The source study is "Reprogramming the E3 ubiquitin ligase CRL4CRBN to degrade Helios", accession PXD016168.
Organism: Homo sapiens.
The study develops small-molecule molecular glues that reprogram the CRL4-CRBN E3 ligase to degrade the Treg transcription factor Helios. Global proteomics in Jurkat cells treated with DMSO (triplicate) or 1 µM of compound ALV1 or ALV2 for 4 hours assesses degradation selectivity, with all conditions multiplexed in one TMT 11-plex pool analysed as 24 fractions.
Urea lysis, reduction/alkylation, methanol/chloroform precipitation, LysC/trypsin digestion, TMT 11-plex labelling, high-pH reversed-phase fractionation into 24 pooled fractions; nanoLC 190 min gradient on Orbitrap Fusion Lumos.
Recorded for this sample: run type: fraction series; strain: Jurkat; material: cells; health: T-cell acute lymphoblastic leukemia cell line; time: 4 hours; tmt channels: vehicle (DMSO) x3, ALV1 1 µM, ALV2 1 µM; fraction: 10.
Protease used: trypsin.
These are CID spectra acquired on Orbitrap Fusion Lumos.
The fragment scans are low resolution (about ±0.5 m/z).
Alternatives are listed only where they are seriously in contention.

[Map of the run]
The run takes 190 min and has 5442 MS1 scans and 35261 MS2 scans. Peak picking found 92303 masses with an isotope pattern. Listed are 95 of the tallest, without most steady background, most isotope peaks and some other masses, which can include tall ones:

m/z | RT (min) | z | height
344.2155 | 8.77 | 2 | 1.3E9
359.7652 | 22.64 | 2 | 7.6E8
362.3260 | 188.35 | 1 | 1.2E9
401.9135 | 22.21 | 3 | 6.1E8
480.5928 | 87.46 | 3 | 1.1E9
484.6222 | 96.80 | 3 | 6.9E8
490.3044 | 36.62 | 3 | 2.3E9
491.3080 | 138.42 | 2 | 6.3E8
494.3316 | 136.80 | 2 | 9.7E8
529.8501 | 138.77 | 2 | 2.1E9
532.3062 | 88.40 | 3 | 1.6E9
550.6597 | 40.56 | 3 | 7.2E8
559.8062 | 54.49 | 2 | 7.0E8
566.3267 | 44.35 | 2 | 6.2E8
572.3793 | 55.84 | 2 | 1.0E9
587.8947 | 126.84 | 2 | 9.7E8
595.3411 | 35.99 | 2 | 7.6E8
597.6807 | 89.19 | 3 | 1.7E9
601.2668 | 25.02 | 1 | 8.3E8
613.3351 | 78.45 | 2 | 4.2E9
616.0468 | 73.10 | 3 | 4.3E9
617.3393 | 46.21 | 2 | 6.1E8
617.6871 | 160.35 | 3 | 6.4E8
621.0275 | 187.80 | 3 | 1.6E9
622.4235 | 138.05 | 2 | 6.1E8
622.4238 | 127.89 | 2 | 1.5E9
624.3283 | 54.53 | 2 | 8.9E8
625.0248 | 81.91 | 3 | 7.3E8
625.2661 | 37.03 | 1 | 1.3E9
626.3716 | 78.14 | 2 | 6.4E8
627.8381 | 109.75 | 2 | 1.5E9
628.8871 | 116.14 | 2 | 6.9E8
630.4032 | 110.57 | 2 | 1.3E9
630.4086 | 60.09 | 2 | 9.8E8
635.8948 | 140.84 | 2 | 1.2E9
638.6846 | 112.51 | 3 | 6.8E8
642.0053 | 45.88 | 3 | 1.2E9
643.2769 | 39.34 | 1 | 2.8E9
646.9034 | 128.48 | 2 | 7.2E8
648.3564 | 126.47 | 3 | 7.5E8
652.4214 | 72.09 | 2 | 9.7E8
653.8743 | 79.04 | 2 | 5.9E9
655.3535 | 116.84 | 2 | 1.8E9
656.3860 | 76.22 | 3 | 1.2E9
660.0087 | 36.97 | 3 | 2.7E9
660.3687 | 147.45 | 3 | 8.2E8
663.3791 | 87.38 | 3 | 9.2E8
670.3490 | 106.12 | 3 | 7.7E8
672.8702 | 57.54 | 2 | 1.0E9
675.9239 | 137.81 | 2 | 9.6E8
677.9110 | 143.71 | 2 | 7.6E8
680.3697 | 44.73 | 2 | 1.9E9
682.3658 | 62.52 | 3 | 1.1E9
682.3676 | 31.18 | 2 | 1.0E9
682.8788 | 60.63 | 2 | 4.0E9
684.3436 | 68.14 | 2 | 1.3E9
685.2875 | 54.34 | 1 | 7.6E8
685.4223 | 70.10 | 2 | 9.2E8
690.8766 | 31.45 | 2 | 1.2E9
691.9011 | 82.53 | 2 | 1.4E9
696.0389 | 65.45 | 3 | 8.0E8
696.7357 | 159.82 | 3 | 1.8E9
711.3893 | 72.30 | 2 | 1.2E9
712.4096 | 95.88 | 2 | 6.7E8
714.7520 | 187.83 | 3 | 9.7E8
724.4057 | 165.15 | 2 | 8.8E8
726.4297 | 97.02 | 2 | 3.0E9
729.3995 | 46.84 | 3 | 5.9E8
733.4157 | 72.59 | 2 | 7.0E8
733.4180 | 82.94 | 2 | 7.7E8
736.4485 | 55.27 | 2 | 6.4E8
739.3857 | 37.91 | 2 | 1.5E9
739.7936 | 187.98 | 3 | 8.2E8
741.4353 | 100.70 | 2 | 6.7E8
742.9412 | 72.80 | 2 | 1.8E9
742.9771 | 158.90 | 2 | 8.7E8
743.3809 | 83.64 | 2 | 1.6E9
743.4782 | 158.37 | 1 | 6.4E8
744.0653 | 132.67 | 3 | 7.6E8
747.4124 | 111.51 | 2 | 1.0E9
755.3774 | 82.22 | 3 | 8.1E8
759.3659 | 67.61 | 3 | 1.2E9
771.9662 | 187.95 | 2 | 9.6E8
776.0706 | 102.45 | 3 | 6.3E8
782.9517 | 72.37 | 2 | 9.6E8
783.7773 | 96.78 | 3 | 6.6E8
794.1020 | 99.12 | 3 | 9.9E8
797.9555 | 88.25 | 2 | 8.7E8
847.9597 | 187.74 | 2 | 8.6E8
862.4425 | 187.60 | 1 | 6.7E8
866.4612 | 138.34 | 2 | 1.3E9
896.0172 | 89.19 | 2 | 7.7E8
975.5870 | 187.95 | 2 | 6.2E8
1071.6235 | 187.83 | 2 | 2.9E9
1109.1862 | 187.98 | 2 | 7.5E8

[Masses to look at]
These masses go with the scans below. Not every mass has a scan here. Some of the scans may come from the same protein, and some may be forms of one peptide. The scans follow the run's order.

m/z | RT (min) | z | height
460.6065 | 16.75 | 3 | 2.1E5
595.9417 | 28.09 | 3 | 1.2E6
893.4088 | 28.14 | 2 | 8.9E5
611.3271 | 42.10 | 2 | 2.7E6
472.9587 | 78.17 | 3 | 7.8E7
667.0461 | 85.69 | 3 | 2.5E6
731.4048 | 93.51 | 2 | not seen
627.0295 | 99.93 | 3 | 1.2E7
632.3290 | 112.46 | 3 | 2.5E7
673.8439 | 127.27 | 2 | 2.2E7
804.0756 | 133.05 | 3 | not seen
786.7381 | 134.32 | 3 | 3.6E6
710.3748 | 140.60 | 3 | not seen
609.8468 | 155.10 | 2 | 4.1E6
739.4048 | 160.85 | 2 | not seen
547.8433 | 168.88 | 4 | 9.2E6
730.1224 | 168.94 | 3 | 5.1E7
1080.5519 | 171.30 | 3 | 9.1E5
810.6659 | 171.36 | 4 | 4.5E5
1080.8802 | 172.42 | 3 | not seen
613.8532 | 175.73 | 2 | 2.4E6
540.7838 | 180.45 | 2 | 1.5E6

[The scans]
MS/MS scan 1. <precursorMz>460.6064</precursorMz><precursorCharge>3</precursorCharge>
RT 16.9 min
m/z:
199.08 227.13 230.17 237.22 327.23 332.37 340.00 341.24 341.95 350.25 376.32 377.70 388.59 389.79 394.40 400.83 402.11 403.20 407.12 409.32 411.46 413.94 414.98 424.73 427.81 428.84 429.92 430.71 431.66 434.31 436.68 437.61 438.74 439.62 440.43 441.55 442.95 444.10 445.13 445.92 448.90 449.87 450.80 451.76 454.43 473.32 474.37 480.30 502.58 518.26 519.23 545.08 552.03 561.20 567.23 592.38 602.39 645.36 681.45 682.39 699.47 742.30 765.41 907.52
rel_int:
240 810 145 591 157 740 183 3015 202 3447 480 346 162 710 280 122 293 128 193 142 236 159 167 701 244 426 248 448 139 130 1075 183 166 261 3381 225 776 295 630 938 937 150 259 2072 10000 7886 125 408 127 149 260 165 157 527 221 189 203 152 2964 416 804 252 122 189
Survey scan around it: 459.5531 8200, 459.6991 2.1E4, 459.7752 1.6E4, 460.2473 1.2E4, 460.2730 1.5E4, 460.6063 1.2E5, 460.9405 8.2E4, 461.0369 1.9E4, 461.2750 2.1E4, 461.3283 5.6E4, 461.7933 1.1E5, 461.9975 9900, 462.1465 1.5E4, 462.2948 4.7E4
First choice: (tmt)-LHSNPEPK(tmt) 99%
Protein: Kinesin-like protein KIF15 (KIF15, Q9NS87)
Ion assignments:
b_6^2+: 454.43
y_2: 473.32
y_4^2+: 350.25
b_4^2+: 341.24
b_4: 681.45
y_4: 699.47
b_5^2+: 389.79
y_2^2+: 237.22
y_1: 376.32
b_2: 480.30
y_7^2+: 519.23
y_6^2+: 450.80
y_3: 602.39
b_6: 907.52
y_2 13C: 474.37

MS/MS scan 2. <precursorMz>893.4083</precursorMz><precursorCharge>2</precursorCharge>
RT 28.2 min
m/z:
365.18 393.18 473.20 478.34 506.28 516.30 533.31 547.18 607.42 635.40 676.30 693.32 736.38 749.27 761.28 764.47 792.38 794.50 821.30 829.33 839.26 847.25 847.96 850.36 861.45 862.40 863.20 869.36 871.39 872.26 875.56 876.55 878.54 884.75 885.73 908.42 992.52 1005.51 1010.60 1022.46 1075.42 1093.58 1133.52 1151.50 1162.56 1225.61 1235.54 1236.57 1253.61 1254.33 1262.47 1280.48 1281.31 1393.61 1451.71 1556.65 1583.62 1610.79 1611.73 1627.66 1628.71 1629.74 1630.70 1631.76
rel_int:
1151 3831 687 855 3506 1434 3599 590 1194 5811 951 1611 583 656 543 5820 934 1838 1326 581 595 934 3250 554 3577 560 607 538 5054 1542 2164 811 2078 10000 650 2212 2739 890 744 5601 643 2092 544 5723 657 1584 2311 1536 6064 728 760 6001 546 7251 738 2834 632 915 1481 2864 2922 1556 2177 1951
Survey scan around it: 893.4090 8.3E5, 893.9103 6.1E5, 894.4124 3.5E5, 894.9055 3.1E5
First choice: (tmt)-YLEENNTC(cam)PTC(cam)R 99%
Protein: Polycomb group RING finger protein 3 (PCGF3, Q3KNV8)
Ion assignments:
precursor-H2O^2+: 884.75
y_11: 1393.61
b_8: 1253.61
y_10: 1280.48
b_4: 764.47
b_3: 635.40
y_9: 1151.50
y_8: 1022.46
b_1: 393.18
y_4: 533.31
b_5-NH3: 861.45
b_2: 506.28
b_6: 992.52
b_8-H2O: 1235.54
y_7: 908.42
b_7: 1093.58
b_5: 878.54
y_6: 794.50
y_5: 693.32
a_8: 1225.61
b_11: 1611.73
y_4-NH3: 516.30
a_3: 607.42
a_1: 365.18
y_5-NH3: 676.30
y_8-NH3: 1005.51
a_2: 478.34
y_10-H2O: 1262.47
b_10: 1451.71
b_7-H2O: 1075.42
a_4: 736.38
b_5-NH3 13C: 862.40
a_5: 850.36
y_10 13C: 1281.31
y_9-H2O: 1133.52

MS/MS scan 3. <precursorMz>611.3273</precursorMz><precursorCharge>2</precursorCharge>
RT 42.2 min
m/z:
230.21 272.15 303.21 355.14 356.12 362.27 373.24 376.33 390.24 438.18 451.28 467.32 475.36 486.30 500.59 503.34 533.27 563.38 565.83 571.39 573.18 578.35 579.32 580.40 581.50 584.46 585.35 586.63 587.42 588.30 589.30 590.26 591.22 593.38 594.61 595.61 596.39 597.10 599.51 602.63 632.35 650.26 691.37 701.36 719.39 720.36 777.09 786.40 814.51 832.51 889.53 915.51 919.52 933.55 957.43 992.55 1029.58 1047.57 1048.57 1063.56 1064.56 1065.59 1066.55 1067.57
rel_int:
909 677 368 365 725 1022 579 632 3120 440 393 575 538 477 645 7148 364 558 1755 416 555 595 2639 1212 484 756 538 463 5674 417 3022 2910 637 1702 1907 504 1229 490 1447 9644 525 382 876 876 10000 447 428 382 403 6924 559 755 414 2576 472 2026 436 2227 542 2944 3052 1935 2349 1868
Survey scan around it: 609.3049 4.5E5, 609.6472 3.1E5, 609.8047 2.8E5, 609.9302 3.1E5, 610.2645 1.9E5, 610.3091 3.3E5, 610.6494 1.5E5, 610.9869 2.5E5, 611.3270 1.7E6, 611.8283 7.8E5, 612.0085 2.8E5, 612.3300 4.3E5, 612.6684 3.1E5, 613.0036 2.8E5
First choice: (tmt)-C(cam)LSELTNR 99%
Protein: WD repeat and coiled-coil-containing protein (WDCP, Q9H6R7)
Ion assignments:
y_6: 719.39
precursor-H2O^2+: 602.63
y_4 or b_2: 503.34
y_7: 832.51
y_3 or b_1: 390.24
b_6: 933.55
b_7: 1047.57
a_1: 362.27
a_4: 691.37
b_4-H2O or y_6-H2O: 701.36
b_6-H2O: 915.51
y_2-NH3: 272.15
y_3-NH3: 373.24
b_7 13C: 1048.57
a_2: 475.36
y_5: 632.35
y_6 13C: 720.36
b_7-H2O: 1029.58

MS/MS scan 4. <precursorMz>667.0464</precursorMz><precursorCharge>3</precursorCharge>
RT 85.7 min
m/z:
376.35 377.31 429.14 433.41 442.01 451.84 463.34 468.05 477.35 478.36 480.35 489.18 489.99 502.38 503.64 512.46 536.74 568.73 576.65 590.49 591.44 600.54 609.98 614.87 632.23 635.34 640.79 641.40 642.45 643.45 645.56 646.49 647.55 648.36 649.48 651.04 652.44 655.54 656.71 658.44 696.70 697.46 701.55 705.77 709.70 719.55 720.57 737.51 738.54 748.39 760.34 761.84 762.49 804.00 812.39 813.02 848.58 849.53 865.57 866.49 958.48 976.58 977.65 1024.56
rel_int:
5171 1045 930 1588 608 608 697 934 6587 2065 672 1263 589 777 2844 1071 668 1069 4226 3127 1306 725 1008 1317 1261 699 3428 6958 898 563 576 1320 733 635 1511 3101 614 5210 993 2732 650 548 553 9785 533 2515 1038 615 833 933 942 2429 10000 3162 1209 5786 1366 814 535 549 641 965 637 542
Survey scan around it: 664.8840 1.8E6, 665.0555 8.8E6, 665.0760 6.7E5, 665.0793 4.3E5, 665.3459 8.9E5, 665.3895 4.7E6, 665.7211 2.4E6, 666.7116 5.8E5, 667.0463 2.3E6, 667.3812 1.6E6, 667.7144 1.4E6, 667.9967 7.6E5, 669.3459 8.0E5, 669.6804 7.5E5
First choice: (tmt)-HSGLLQSAQEELTK(tmt) 99%
Protein: Kinesin-like protein KIF15 (KIF15, Q9NS87)
Ion assignments:
b_11^2+: 705.77
y_2: 477.35
y_1: 376.35
b_9^2+: 576.65
b_10^2+: 640.79
y_3: 590.49
y_4: 719.55
b_12^2+: 761.84
y_2 13C: 478.36
b_6^2+: 433.41
y_5: 848.58
y_3 13C: 591.44
b_13^2+: 812.39
b_8^2+: 512.46
y_1 13C: 377.31
y_4 13C: 720.57
y_6: 976.58
b_7-H2O^2+: 468.05
y_5 13C: 849.53
y_6 13C: 977.65
b_5: 737.51
y_4-H2O: 701.55
b_6: 865.57

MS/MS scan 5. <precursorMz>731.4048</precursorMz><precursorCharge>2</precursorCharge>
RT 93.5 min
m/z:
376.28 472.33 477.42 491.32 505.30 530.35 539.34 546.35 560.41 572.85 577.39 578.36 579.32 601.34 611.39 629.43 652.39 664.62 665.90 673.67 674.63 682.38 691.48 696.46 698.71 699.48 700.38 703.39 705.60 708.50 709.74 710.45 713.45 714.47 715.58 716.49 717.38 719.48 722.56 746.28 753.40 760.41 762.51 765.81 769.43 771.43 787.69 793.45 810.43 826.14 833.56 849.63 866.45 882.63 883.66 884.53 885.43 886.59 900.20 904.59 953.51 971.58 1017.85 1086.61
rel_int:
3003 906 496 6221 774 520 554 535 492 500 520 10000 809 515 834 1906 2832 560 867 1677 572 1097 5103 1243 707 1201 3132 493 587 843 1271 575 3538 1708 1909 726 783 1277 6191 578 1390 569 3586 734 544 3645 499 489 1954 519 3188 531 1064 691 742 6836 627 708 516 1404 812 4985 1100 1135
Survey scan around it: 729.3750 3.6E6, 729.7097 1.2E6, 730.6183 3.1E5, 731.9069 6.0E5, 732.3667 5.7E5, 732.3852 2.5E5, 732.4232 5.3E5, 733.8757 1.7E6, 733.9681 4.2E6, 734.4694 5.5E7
First choice: SEVELAAALSDK(tmt) 99%
Protein: Lamin-B2 (LMNB2, Q03252)
Ion assignments:
y_3: 578.36
b_9: 884.53
y_2: 491.32
precursor-H2O^2+: 722.56
y_4: 691.48
b_10: 971.58
b_8: 771.43
y_5: 762.51
y_6: 833.56
b_7: 700.38
y_1: 376.28
b_6: 629.43
y_7: 904.59
b_8-H2O: 753.40
b_11: 1086.61
b_7-H2O: 682.38
b_9-H2O: 866.45
b_6-H2O: 611.39
b_10-H2O: 953.51
y_3 13C: 579.32
y_7-H2O: 886.59
b_9 13C: 885.43
a_5: 530.35
a_6: 601.34
y_3-H2O: 560.41

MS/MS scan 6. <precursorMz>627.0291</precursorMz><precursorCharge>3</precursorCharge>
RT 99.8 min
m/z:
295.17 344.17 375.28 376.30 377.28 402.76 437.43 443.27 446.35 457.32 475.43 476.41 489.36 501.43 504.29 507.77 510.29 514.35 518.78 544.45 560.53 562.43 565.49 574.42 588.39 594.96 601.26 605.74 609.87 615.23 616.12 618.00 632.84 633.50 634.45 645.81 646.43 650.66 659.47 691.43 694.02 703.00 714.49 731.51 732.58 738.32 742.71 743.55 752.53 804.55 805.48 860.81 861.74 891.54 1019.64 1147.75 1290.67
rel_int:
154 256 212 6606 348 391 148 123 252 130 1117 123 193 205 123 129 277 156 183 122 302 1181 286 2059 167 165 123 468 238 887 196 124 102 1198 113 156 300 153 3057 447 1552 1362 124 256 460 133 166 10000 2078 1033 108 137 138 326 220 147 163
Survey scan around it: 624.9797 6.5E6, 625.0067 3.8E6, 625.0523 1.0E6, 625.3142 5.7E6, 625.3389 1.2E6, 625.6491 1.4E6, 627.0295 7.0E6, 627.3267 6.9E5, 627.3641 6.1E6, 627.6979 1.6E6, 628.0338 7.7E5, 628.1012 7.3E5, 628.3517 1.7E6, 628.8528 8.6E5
First choice: (tmt)-TSAAMLSQQVASVK(tmt) 99%
Protein: Mitotic deacetylase-associated SANT domain protein (MIDEAS, Q6PJG2)
Ion assignments:
b_13-H2O^2+: 743.55
y_1: 376.30
b_11^2+: 659.47
b_13^2+: 752.53
b_9^2+: 574.42
b_12-H2O^2+: 694.02
b_12^2+: 703.00
y_4: 633.50
y_3: 562.43
y_2: 475.43
b_6: 804.55
b_10-H2O^2+: 615.23
y_5: 732.58
b_5: 691.43
b_6^2+: 402.76
y_1 13C: 377.28
b_7: 891.54
b_4: 560.53
b_9-H2O^2+: 565.49
b_8^2+: 510.29
y_12^2+: 731.51
b_7^2+: 446.35
b_8: 1019.64
b_8-H2O^2+: 501.43
y_2 13C: 476.41
y_4 13C: 634.45
b_6 13C: 805.48

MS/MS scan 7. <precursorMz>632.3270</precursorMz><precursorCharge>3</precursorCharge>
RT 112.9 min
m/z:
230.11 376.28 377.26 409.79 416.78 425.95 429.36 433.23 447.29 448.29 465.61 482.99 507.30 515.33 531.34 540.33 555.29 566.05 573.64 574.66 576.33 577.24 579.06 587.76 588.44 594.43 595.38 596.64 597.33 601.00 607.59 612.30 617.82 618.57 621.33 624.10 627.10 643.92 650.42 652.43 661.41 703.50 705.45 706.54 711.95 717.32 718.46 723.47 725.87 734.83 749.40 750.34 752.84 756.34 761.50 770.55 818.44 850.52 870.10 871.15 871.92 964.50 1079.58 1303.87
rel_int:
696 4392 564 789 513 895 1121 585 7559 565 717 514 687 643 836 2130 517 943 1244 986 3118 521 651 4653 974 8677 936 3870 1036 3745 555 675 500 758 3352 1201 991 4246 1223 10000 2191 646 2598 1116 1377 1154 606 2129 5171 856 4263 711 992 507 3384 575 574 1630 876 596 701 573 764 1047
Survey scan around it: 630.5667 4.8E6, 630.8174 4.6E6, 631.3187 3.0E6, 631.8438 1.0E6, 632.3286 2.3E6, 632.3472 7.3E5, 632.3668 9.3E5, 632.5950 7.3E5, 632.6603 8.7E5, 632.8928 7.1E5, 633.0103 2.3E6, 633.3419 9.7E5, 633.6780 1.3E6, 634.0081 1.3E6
First choice: unassigned

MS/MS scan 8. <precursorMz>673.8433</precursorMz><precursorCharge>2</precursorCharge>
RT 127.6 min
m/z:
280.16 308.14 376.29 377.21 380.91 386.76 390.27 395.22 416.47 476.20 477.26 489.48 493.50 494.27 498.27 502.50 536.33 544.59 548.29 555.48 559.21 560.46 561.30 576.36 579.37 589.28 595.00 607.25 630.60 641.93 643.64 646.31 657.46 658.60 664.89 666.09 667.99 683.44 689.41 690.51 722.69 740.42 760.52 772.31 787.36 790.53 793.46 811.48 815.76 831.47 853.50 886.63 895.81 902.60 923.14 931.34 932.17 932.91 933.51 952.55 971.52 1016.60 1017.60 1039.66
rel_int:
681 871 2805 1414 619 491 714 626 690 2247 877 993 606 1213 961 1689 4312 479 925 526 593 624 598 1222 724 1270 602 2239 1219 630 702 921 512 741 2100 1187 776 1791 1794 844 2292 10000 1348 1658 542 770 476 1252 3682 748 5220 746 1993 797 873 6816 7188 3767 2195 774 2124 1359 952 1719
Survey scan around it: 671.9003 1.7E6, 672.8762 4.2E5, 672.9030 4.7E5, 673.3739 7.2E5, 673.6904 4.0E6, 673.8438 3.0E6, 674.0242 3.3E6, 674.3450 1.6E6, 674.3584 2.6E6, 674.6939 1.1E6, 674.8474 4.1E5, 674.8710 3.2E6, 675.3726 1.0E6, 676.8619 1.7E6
First choice: C(cam)FSVLGFC(cam)K(tmt) 99%
Protein: X-ray repair cross-complementing protein 5 (XRCC5, P13010)
Ion assignments:
y_4: 740.42
y_5: 853.50
y_2: 536.33
y_1: 376.29
b_4-H2O: 476.20
b_5: 607.25
b_8: 971.52
precursor-H2O^2+: 664.89
y_3: 683.44
y_7: 1039.66
b_5-H2O: 589.28
b_7: 811.48
b_4: 494.27
b_6-H2O: 646.31
b_4-H2O 13C: 477.26
b_2: 308.14
y_6: 952.55
a_5: 579.37
a_2: 280.16
b_3: 395.22
b_7-H2O: 793.46

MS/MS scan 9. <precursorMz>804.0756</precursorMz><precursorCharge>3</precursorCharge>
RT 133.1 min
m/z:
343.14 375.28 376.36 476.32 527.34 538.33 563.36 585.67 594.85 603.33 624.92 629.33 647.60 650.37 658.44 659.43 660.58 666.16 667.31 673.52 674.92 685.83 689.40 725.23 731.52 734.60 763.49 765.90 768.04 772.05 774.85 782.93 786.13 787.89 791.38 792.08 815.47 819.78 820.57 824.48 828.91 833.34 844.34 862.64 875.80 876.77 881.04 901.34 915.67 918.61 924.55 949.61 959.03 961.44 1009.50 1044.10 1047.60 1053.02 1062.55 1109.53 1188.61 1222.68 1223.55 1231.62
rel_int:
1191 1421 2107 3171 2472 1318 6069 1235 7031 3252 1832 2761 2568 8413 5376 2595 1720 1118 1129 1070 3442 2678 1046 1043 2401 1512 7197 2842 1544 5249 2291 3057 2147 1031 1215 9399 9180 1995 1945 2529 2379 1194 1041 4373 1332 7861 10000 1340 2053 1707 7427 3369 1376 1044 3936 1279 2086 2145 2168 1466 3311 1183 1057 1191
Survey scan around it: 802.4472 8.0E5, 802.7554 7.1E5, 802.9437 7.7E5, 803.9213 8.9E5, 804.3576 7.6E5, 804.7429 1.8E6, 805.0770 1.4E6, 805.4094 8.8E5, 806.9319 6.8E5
First choice: (tmt)-SGSADGEQNLC(cam)LSVLSSTSLR 99%
Protein: Kinesin-like protein KIF15 (KIF15, Q9NS87)
Ion assignments:
b_15^2+: 881.04
b_14-H2O^2+ or b_7-H2O: 815.47
y_6: 650.37
b_16^2+: 924.55
y_7: 763.49
b_10^2+: 594.85
y_5: 563.36
y_8: 862.64
b_18-H2O^2+: 1009.50
b_11^2+: 674.92
y_9: 949.61
b_10: 1188.61
y_4: 476.32
b_13-H2O^2+: 765.90
b_5-H2O: 629.33
b_14^2+: 824.48
b_12^2+: 731.52
b_13^2+: 774.85
b_19-H2O^2+: 1053.02
y_20^2+: 1047.60
b_16-H2O^2+: 915.67
y_3: 375.28
b_17-H2O^2+: 959.03
b_7: 833.34
y_11: 1222.68
y_11 13C: 1223.55
b_8: 961.44

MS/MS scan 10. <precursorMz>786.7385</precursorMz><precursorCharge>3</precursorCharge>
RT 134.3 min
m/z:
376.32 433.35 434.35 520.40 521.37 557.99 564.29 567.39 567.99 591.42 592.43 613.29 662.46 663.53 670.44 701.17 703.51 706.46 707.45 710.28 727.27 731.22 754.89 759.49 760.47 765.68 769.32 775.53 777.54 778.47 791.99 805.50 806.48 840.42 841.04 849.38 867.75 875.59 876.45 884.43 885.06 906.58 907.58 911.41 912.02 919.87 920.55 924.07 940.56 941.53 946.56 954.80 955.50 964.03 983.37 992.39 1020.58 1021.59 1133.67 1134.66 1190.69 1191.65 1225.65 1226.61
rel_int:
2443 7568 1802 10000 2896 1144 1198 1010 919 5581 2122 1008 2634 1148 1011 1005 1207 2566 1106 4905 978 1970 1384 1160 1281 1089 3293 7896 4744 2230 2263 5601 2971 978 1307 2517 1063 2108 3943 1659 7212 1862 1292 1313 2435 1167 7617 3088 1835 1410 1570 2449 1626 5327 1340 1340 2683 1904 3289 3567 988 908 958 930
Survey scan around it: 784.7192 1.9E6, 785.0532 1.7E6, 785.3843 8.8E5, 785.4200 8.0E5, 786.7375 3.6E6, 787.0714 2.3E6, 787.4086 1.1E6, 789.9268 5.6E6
First choice: (tmt)-FDDVVTNLGNNYDAASGK(tmt) 99%
Protein: C1q-related factor (C1QL1, O75973)
Ion assignments:
y_3: 520.40
y_2: 433.35
b_5: 805.50
y_4: 591.42
b_11^2+: 710.28
y_6 or y_13^2+: 777.54
y_15^2+: 876.45
b_8: 1133.67
b_5 13C: 806.48
y_3 13C: 521.37
b_7: 1020.58
y_5: 662.46
b_4: 706.46
y_1: 376.32
y_4 13C: 592.43
b_14-H2O^2+: 875.59
b_7 13C: 1021.59
b_6: 906.58
y_7: 940.56
y_2 13C: 434.35
b_14^2+: 884.43
y_7 13C: 941.53
b_6 13C: 907.58
y_6-NH3: 760.47
y_6-H2O: 759.49
y_5 13C: 663.53
b_4 13C: 707.45
y_10^2+: 613.29
b_9: 1190.69
y_12^2+: 727.27
y_10: 1225.65
y_10 13C: 1226.61
b_9 13C: 1191.65

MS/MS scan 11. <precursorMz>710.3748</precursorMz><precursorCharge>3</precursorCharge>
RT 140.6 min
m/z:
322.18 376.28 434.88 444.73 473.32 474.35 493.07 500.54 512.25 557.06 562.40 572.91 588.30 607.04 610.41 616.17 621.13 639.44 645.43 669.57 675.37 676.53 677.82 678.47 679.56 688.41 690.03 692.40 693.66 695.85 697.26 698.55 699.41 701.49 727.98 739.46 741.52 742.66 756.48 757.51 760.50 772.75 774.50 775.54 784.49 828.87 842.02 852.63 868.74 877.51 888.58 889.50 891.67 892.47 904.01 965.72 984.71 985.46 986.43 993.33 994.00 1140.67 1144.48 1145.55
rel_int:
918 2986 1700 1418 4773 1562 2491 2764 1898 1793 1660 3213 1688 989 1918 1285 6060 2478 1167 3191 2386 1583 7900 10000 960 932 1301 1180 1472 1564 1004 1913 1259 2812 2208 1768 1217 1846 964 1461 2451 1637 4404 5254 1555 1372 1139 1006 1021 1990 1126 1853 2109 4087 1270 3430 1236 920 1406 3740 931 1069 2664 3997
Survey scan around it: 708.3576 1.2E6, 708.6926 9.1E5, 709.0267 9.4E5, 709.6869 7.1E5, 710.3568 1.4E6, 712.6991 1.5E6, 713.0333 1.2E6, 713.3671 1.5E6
First choice: unassigned

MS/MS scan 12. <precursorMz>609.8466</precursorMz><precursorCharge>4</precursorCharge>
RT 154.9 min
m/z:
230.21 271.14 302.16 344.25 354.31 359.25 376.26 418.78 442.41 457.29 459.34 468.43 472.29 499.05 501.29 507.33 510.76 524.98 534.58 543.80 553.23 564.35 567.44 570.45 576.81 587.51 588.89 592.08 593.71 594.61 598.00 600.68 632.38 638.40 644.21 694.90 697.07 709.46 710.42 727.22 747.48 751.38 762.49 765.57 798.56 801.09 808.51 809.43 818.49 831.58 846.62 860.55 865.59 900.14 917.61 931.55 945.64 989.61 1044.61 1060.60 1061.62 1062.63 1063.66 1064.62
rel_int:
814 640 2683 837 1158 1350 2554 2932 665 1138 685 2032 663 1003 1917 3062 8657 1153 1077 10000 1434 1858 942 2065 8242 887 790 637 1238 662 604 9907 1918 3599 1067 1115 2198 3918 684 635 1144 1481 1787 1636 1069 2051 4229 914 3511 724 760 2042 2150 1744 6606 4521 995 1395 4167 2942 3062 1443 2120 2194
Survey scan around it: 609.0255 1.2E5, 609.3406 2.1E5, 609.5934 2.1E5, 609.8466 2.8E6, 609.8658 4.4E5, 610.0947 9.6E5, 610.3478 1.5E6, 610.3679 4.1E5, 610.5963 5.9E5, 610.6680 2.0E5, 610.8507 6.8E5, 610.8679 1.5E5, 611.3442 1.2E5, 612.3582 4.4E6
First choice: (tmt)-NILHEVITNEHVVAMMK(tmt) 95%
Protein: GON-4-like protein (GON4L, Q3T8J9)
Ion assignments:
b_12^3+: 543.80
b_14^3+: 600.68
b_11^3+: 510.76
b_13^3+: 576.81
b_6-H2O: 917.61
y_5: 808.51
y_7: 1044.61
y_4: 709.46
y_3: 638.40
b_5-H2O: 818.49
y_2: 507.33
b_5^2+: 418.78
y_1: 376.26
b_10^2+: 697.07
y_13^2+: 865.59
b_3: 570.45
y_12^2+: 801.09
b_6^2+: 468.43
b_9^2+: 632.38
b_14^2+: 900.14
b_11^2+: 765.57
y_11^2+: 751.38
y_1-NH3: 359.25
b_4^2+: 354.31
b_7^2+: 524.98
b_2: 457.29
y_10^2+: 694.90
y_12^3+: 534.58
b_15^3+ or y_9^2+: 644.21
y_5 13C: 809.43
y_8^2+: 587.51
b_1: 344.25
y_4 13C: 710.42

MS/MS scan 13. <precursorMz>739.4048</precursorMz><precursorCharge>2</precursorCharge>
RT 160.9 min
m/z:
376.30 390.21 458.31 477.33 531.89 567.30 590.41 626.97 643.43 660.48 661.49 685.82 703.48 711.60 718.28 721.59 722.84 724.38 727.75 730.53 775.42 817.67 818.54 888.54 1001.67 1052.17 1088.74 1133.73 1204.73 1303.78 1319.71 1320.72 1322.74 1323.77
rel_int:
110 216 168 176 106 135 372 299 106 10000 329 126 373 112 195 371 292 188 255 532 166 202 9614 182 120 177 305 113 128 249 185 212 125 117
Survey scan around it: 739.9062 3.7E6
First choice: (tmt)-C(cam)SLLDPFAAVR 99%
Protein: Dynein axonemal assembly factor 5 (DNAAF5, Q86Y56)
Ion assignments:
y_6: 660.48
b_5: 818.54
precursor-H2O^2+: 730.53
b_4: 703.48
b_3: 590.41
y_6 13C: 661.49
y_10: 1088.74
b_10: 1303.78
b_1: 390.21
b_2: 477.33
b_9: 1204.73

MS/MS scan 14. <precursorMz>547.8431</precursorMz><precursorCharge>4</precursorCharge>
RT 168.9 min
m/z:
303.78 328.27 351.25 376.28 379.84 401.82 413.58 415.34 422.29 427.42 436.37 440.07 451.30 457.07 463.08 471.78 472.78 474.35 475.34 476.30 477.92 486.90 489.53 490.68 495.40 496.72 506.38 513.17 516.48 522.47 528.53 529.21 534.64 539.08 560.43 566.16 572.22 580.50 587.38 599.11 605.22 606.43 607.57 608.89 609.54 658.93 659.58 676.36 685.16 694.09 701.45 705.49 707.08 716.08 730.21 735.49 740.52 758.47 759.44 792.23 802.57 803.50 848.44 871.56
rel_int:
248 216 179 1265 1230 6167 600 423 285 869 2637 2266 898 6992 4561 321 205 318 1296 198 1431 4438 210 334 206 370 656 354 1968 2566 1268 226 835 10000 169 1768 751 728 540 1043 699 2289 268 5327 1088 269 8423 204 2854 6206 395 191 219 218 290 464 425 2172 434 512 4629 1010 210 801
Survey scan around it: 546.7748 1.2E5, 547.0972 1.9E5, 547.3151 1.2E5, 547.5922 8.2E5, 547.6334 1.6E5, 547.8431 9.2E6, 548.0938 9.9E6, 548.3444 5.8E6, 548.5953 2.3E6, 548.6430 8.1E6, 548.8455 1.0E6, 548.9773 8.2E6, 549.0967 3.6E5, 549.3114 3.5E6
First choice: (tmt)-PFLNGLTGK(tmt)PVMVK(tmt) 99%
Protein: Small nuclear ribonucleoprotein F (SNRPF, P62306)
Ion assignments:
y_8^2+: 659.58
b_9^2+: 694.09
y_5^2+: 401.82
y_7^2+: 608.89
y_5: 802.57
b_7^2+: 486.90
b_9-H2O^2+: 685.16
y_3: 606.43
y_8^3+: 440.07
b_5: 758.47
b_7-H2O^2+ or y_9^3+: 477.92
y_2: 475.34
y_1: 376.28
y_5 13C: 803.50
b_6: 871.56
b_3: 587.38
b_5 13C: 759.44
b_5-H2O: 740.52
b_4: 701.45
b_2: 474.35
y_3 13C: 607.57
y_9^2+: 716.08
y_2 13C: 476.30
y_4: 705.49

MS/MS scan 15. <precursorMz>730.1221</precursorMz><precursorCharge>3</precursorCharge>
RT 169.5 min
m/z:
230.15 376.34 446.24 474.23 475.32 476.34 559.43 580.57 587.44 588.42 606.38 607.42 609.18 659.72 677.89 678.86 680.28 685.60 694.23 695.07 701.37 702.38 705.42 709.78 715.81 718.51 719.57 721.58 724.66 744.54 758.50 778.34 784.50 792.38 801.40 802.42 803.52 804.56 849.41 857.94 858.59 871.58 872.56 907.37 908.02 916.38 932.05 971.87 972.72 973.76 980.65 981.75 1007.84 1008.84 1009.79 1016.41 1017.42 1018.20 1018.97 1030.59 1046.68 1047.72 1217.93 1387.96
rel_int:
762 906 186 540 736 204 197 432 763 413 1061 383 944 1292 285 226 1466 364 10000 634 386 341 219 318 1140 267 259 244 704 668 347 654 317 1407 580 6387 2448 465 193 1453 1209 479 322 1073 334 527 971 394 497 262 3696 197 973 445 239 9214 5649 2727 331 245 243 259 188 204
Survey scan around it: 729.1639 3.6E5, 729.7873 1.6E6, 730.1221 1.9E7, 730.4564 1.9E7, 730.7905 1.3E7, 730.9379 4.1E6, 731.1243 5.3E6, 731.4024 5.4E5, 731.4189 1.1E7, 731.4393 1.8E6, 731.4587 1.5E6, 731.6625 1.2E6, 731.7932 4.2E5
Same neutral mass as scan 14, in a different charge state. The peaks in common include that scan's y_1, y_2, y_3, y_4, y_5, y_7^2+, y_8^2+ and y_9^2+.
First choice: (tmt)-PFLNGLTGK(tmt)PVMVK(tmt) 99%
Protein: Small nuclear ribonucleoprotein F (SNRPF, P62306)
Ion assignments:
b_9^2+: 694.23
y_5: 802.42
y_5 13C: 803.52
y_12^2+ or b_12^2+: 857.94
b_11^2+ or y_11-H2O^2+: 792.38
y_8^2+: 659.72
y_9^2+: 715.81
b_13^2+: 907.37
y_3: 606.38
y_13^2+: 932.05
y_7^2+: 609.18
y_1: 376.34
b_3: 587.44
y_2: 475.32
y_10^2+: 744.54
y_11^2+: 801.40
b_2: 474.23
b_7: 972.72
b_6: 871.58
y_6^2+: 580.57
b_4: 701.37
y_3 13C: 607.42
b_5: 758.50
b_6 13C: 872.56
y_5-H2O: 784.50
b_7 13C: 973.76
y_4: 705.42
y_2 13C: 476.34
a_3: 559.43
a_2: 446.24

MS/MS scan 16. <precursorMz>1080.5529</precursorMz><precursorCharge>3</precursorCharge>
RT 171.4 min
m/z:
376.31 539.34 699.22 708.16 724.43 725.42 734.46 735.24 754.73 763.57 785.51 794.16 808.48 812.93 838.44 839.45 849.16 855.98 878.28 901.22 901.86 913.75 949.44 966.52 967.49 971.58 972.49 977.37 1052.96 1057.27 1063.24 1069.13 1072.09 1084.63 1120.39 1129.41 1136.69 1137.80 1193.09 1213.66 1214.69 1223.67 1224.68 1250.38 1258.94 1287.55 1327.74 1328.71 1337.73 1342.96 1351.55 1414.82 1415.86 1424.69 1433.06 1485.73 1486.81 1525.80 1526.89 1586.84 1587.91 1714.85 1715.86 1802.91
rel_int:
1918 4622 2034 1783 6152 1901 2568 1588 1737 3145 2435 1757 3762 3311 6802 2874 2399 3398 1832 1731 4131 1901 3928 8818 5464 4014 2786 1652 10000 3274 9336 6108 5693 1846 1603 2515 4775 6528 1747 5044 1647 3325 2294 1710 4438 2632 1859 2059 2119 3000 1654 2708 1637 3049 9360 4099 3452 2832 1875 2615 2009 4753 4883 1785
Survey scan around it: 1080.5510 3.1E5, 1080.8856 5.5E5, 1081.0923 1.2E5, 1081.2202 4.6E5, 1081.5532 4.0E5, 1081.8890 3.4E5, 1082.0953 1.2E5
First choice: (tmt)-FINGFYLENSATQSTNSGIQNGQYK(tmt) 99%
Protein: E3 ubiquitin-protein ligase XIAP (XIAP, P98170)
Ion assignments:
b_17^2+: 1052.96
b_24^2+: 1433.06
y_6: 966.52
y_5: 838.44
b_19^2+: 1137.80
y_4: 724.43
b_18-H2O^2+: 1072.09
y_6 13C: 967.49
b_8: 1213.66
b_13 13C: 1715.86
y_8: 1136.69
b_13: 1714.85
y_2: 539.34
b_21^2+: 1258.94
b_14^2+: 901.86
b_11: 1485.73
b_6: 971.58
b_5: 808.48
b_11 13C: 1486.81
y_9: 1223.67
y_12^2+: 763.57
y_5 13C: 839.45
y_12: 1525.80
b_6 13C: 972.49
b_10: 1414.82
b_22^2+: 1287.55
b_12: 1586.84
b_13-H2O^2+: 849.16
y_9 13C: 1224.68
y_10: 1337.73
b_12 13C: 1587.91
y_1: 376.31
y_4 13C: 725.42
y_15^2+: 913.75
y_12 13C: 1526.89
b_9: 1327.74
b_7: 1084.63
y_14^2+: 878.28
b_12^2+: 794.16
b_23^2+: 1351.55
b_8 13C: 1214.69
b_10 13C: 1415.86

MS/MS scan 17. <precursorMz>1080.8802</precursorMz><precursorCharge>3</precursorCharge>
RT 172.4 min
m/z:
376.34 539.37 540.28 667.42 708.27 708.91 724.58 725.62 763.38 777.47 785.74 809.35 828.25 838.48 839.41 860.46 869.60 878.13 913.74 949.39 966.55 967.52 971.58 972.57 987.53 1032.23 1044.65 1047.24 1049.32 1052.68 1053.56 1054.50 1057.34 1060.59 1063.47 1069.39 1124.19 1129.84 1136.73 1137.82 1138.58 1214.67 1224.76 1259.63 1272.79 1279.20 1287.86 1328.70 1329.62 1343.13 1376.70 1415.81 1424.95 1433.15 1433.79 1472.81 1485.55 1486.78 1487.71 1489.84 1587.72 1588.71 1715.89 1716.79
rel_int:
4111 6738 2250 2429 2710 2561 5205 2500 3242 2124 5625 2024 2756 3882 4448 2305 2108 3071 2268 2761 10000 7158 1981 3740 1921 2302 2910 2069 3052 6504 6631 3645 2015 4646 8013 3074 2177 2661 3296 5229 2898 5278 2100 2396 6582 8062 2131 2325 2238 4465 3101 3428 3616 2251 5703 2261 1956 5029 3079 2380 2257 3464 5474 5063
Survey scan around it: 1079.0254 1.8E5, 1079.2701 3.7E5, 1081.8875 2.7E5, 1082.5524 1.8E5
Against scan 16, the neutral mass is about 0.98 Da heavier. Shared peaks include that scan's y_2, y_4, y_5, y_6, y_8, y_12^2+, y_14^2+ and y_15^2+.
First choice: (tmt)-FIN(deam)GFYLENSATQSTNSGIQNGQYK(tmt) 80%
Protein: E3 ubiquitin-protein ligase XIAP (XIAP, P98170), if the peptide is right
Ion assignments:
y_6: 966.55
y_6 13C: 967.52
y_2: 539.37
b_13: 1715.89
b_8: 1214.67
y_4: 724.58
b_13 13C: 1716.79
b_11: 1486.78
y_1: 376.34
y_5: 838.48
b_6: 972.57
b_10: 1415.81
y_8: 1136.73
y_12^2+: 763.38
b_11 13C: 1487.71
y_14^2+: 878.13
y_4 13C: 725.62
y_3: 667.42
b_9: 1328.70
y_15^2+: 913.74
b_12: 1587.72
b_24^2+ or y_24^2+: 1433.15
y_2 13C: 540.28
b_9 13C: 1329.62
b_22^2+: 1287.86
b_5: 809.35

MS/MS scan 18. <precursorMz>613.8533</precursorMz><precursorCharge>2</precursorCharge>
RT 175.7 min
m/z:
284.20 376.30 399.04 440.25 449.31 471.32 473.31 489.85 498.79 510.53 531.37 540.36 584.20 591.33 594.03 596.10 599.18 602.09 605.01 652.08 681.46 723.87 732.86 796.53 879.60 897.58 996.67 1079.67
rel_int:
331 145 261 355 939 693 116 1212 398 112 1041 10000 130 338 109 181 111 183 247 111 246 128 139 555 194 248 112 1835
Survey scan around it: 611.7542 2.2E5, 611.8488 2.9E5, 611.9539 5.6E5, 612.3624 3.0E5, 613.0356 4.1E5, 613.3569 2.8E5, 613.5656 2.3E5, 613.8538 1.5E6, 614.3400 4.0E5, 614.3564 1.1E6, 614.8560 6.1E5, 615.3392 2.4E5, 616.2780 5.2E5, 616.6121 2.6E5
First choice: not identified

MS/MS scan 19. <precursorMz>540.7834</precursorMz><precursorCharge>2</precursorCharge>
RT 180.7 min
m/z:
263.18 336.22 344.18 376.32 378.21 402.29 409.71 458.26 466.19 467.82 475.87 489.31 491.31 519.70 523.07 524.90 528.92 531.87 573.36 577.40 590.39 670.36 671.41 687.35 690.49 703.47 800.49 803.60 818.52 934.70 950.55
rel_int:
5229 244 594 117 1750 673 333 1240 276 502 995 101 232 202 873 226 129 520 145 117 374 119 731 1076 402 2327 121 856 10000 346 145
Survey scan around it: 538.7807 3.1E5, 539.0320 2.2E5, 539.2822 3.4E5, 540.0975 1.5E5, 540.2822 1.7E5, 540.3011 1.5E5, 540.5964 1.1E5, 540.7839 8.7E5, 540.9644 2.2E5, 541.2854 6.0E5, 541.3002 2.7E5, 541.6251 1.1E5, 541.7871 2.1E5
First choice: (tmt)-C(cam)SIIDPF 85%; or (tmt)-C(cam)SLLDPF 10%
I/L variants: identical fragment masses.
Protein: Dynein axonemal assembly factor 5 (DNAAF5, Q86Y56) (or a close relative)
Ion assignments for the leading candidate:
b_5: 818.52
y_2: 263.18
b_4: 703.47
y_3: 378.21
precursor-H2O^2+: 531.87
b_3: 590.39
y_4: 491.31
b_5-H2O: 800.49

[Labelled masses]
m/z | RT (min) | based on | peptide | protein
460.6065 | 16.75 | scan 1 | (tmt)-LHSNPEPK(tmt) | KIF15
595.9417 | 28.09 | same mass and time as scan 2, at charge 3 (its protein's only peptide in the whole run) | (tmt)-YLEENNTC(cam)PTC(cam)R | PCGF3 (rests on one peptide)
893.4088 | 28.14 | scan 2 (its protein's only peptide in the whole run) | (tmt)-YLEENNTC(cam)PTC(cam)R | PCGF3 (rests on one peptide)
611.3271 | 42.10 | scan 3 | (tmt)-C(cam)LSELTNR | WDCP
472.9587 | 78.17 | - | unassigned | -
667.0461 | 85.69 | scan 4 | (tmt)-HSGLLQSAQEELTK(tmt) | KIF15
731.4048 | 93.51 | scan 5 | SEVELAAALSDK(tmt) | LMNB2
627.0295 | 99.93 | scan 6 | (tmt)-TSAAMLSQQVASVK(tmt) | MIDEAS
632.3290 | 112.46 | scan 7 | unassigned | -
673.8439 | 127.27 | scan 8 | C(cam)FSVLGFC(cam)K(tmt) | XRCC5
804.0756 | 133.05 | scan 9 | (tmt)-SGSADGEQNLC(cam)LSVLSSTSLR | KIF15
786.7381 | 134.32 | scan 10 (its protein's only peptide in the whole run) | (tmt)-FDDVVTNLGNNYDAASGK(tmt) | C1QL1 (rests on one peptide)
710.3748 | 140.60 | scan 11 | unassigned | -
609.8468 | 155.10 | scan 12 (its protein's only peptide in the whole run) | (tmt)-NILHEVITNEHVVAMMK(tmt) | GON4L (rests on one peptide)
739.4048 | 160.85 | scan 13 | (tmt)-C(cam)SLLDPFAAVR | DNAAF5
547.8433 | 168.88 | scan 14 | (tmt)-PFLNGLTGK(tmt)PVMVK(tmt) | SNRPF
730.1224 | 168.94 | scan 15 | (tmt)-PFLNGLTGK(tmt)PVMVK(tmt) | SNRPF
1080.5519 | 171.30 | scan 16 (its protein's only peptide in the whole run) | (tmt)-FINGFYLENSATQSTNSGIQNGQYK(tmt) | XIAP (rests on one peptide)
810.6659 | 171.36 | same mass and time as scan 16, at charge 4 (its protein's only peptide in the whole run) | (tmt)-FINGFYLENSATQSTNSGIQNGQYK(tmt) | XIAP (rests on one peptide)
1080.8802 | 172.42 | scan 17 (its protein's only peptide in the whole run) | (tmt)-FIN(deam)GFYLENSATQSTNSGIQNGQYK(tmt) (uncertain) | XIAP, if the peptide is right (rests on one peptide)
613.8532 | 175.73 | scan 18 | unassigned | -
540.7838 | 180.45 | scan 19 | (tmt)-C(cam)SIIDPF | DNAAF5 (or a close relative)

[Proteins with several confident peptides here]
- Scans 1, 4 and 9: 3 peptides of Kinesin-like protein KIF15 (KIF15, Q9NS87). These scans cover residues 40-68 and 1082-1095 of its 1388 residues.
- Scans 13 and 19: 2 peptides of Dynein axonemal assembly factor 5 (DNAAF5, Q86Y56). These scans cover residues 173-183 of its 855 residues. 1 of the peptides could also come from a close relative.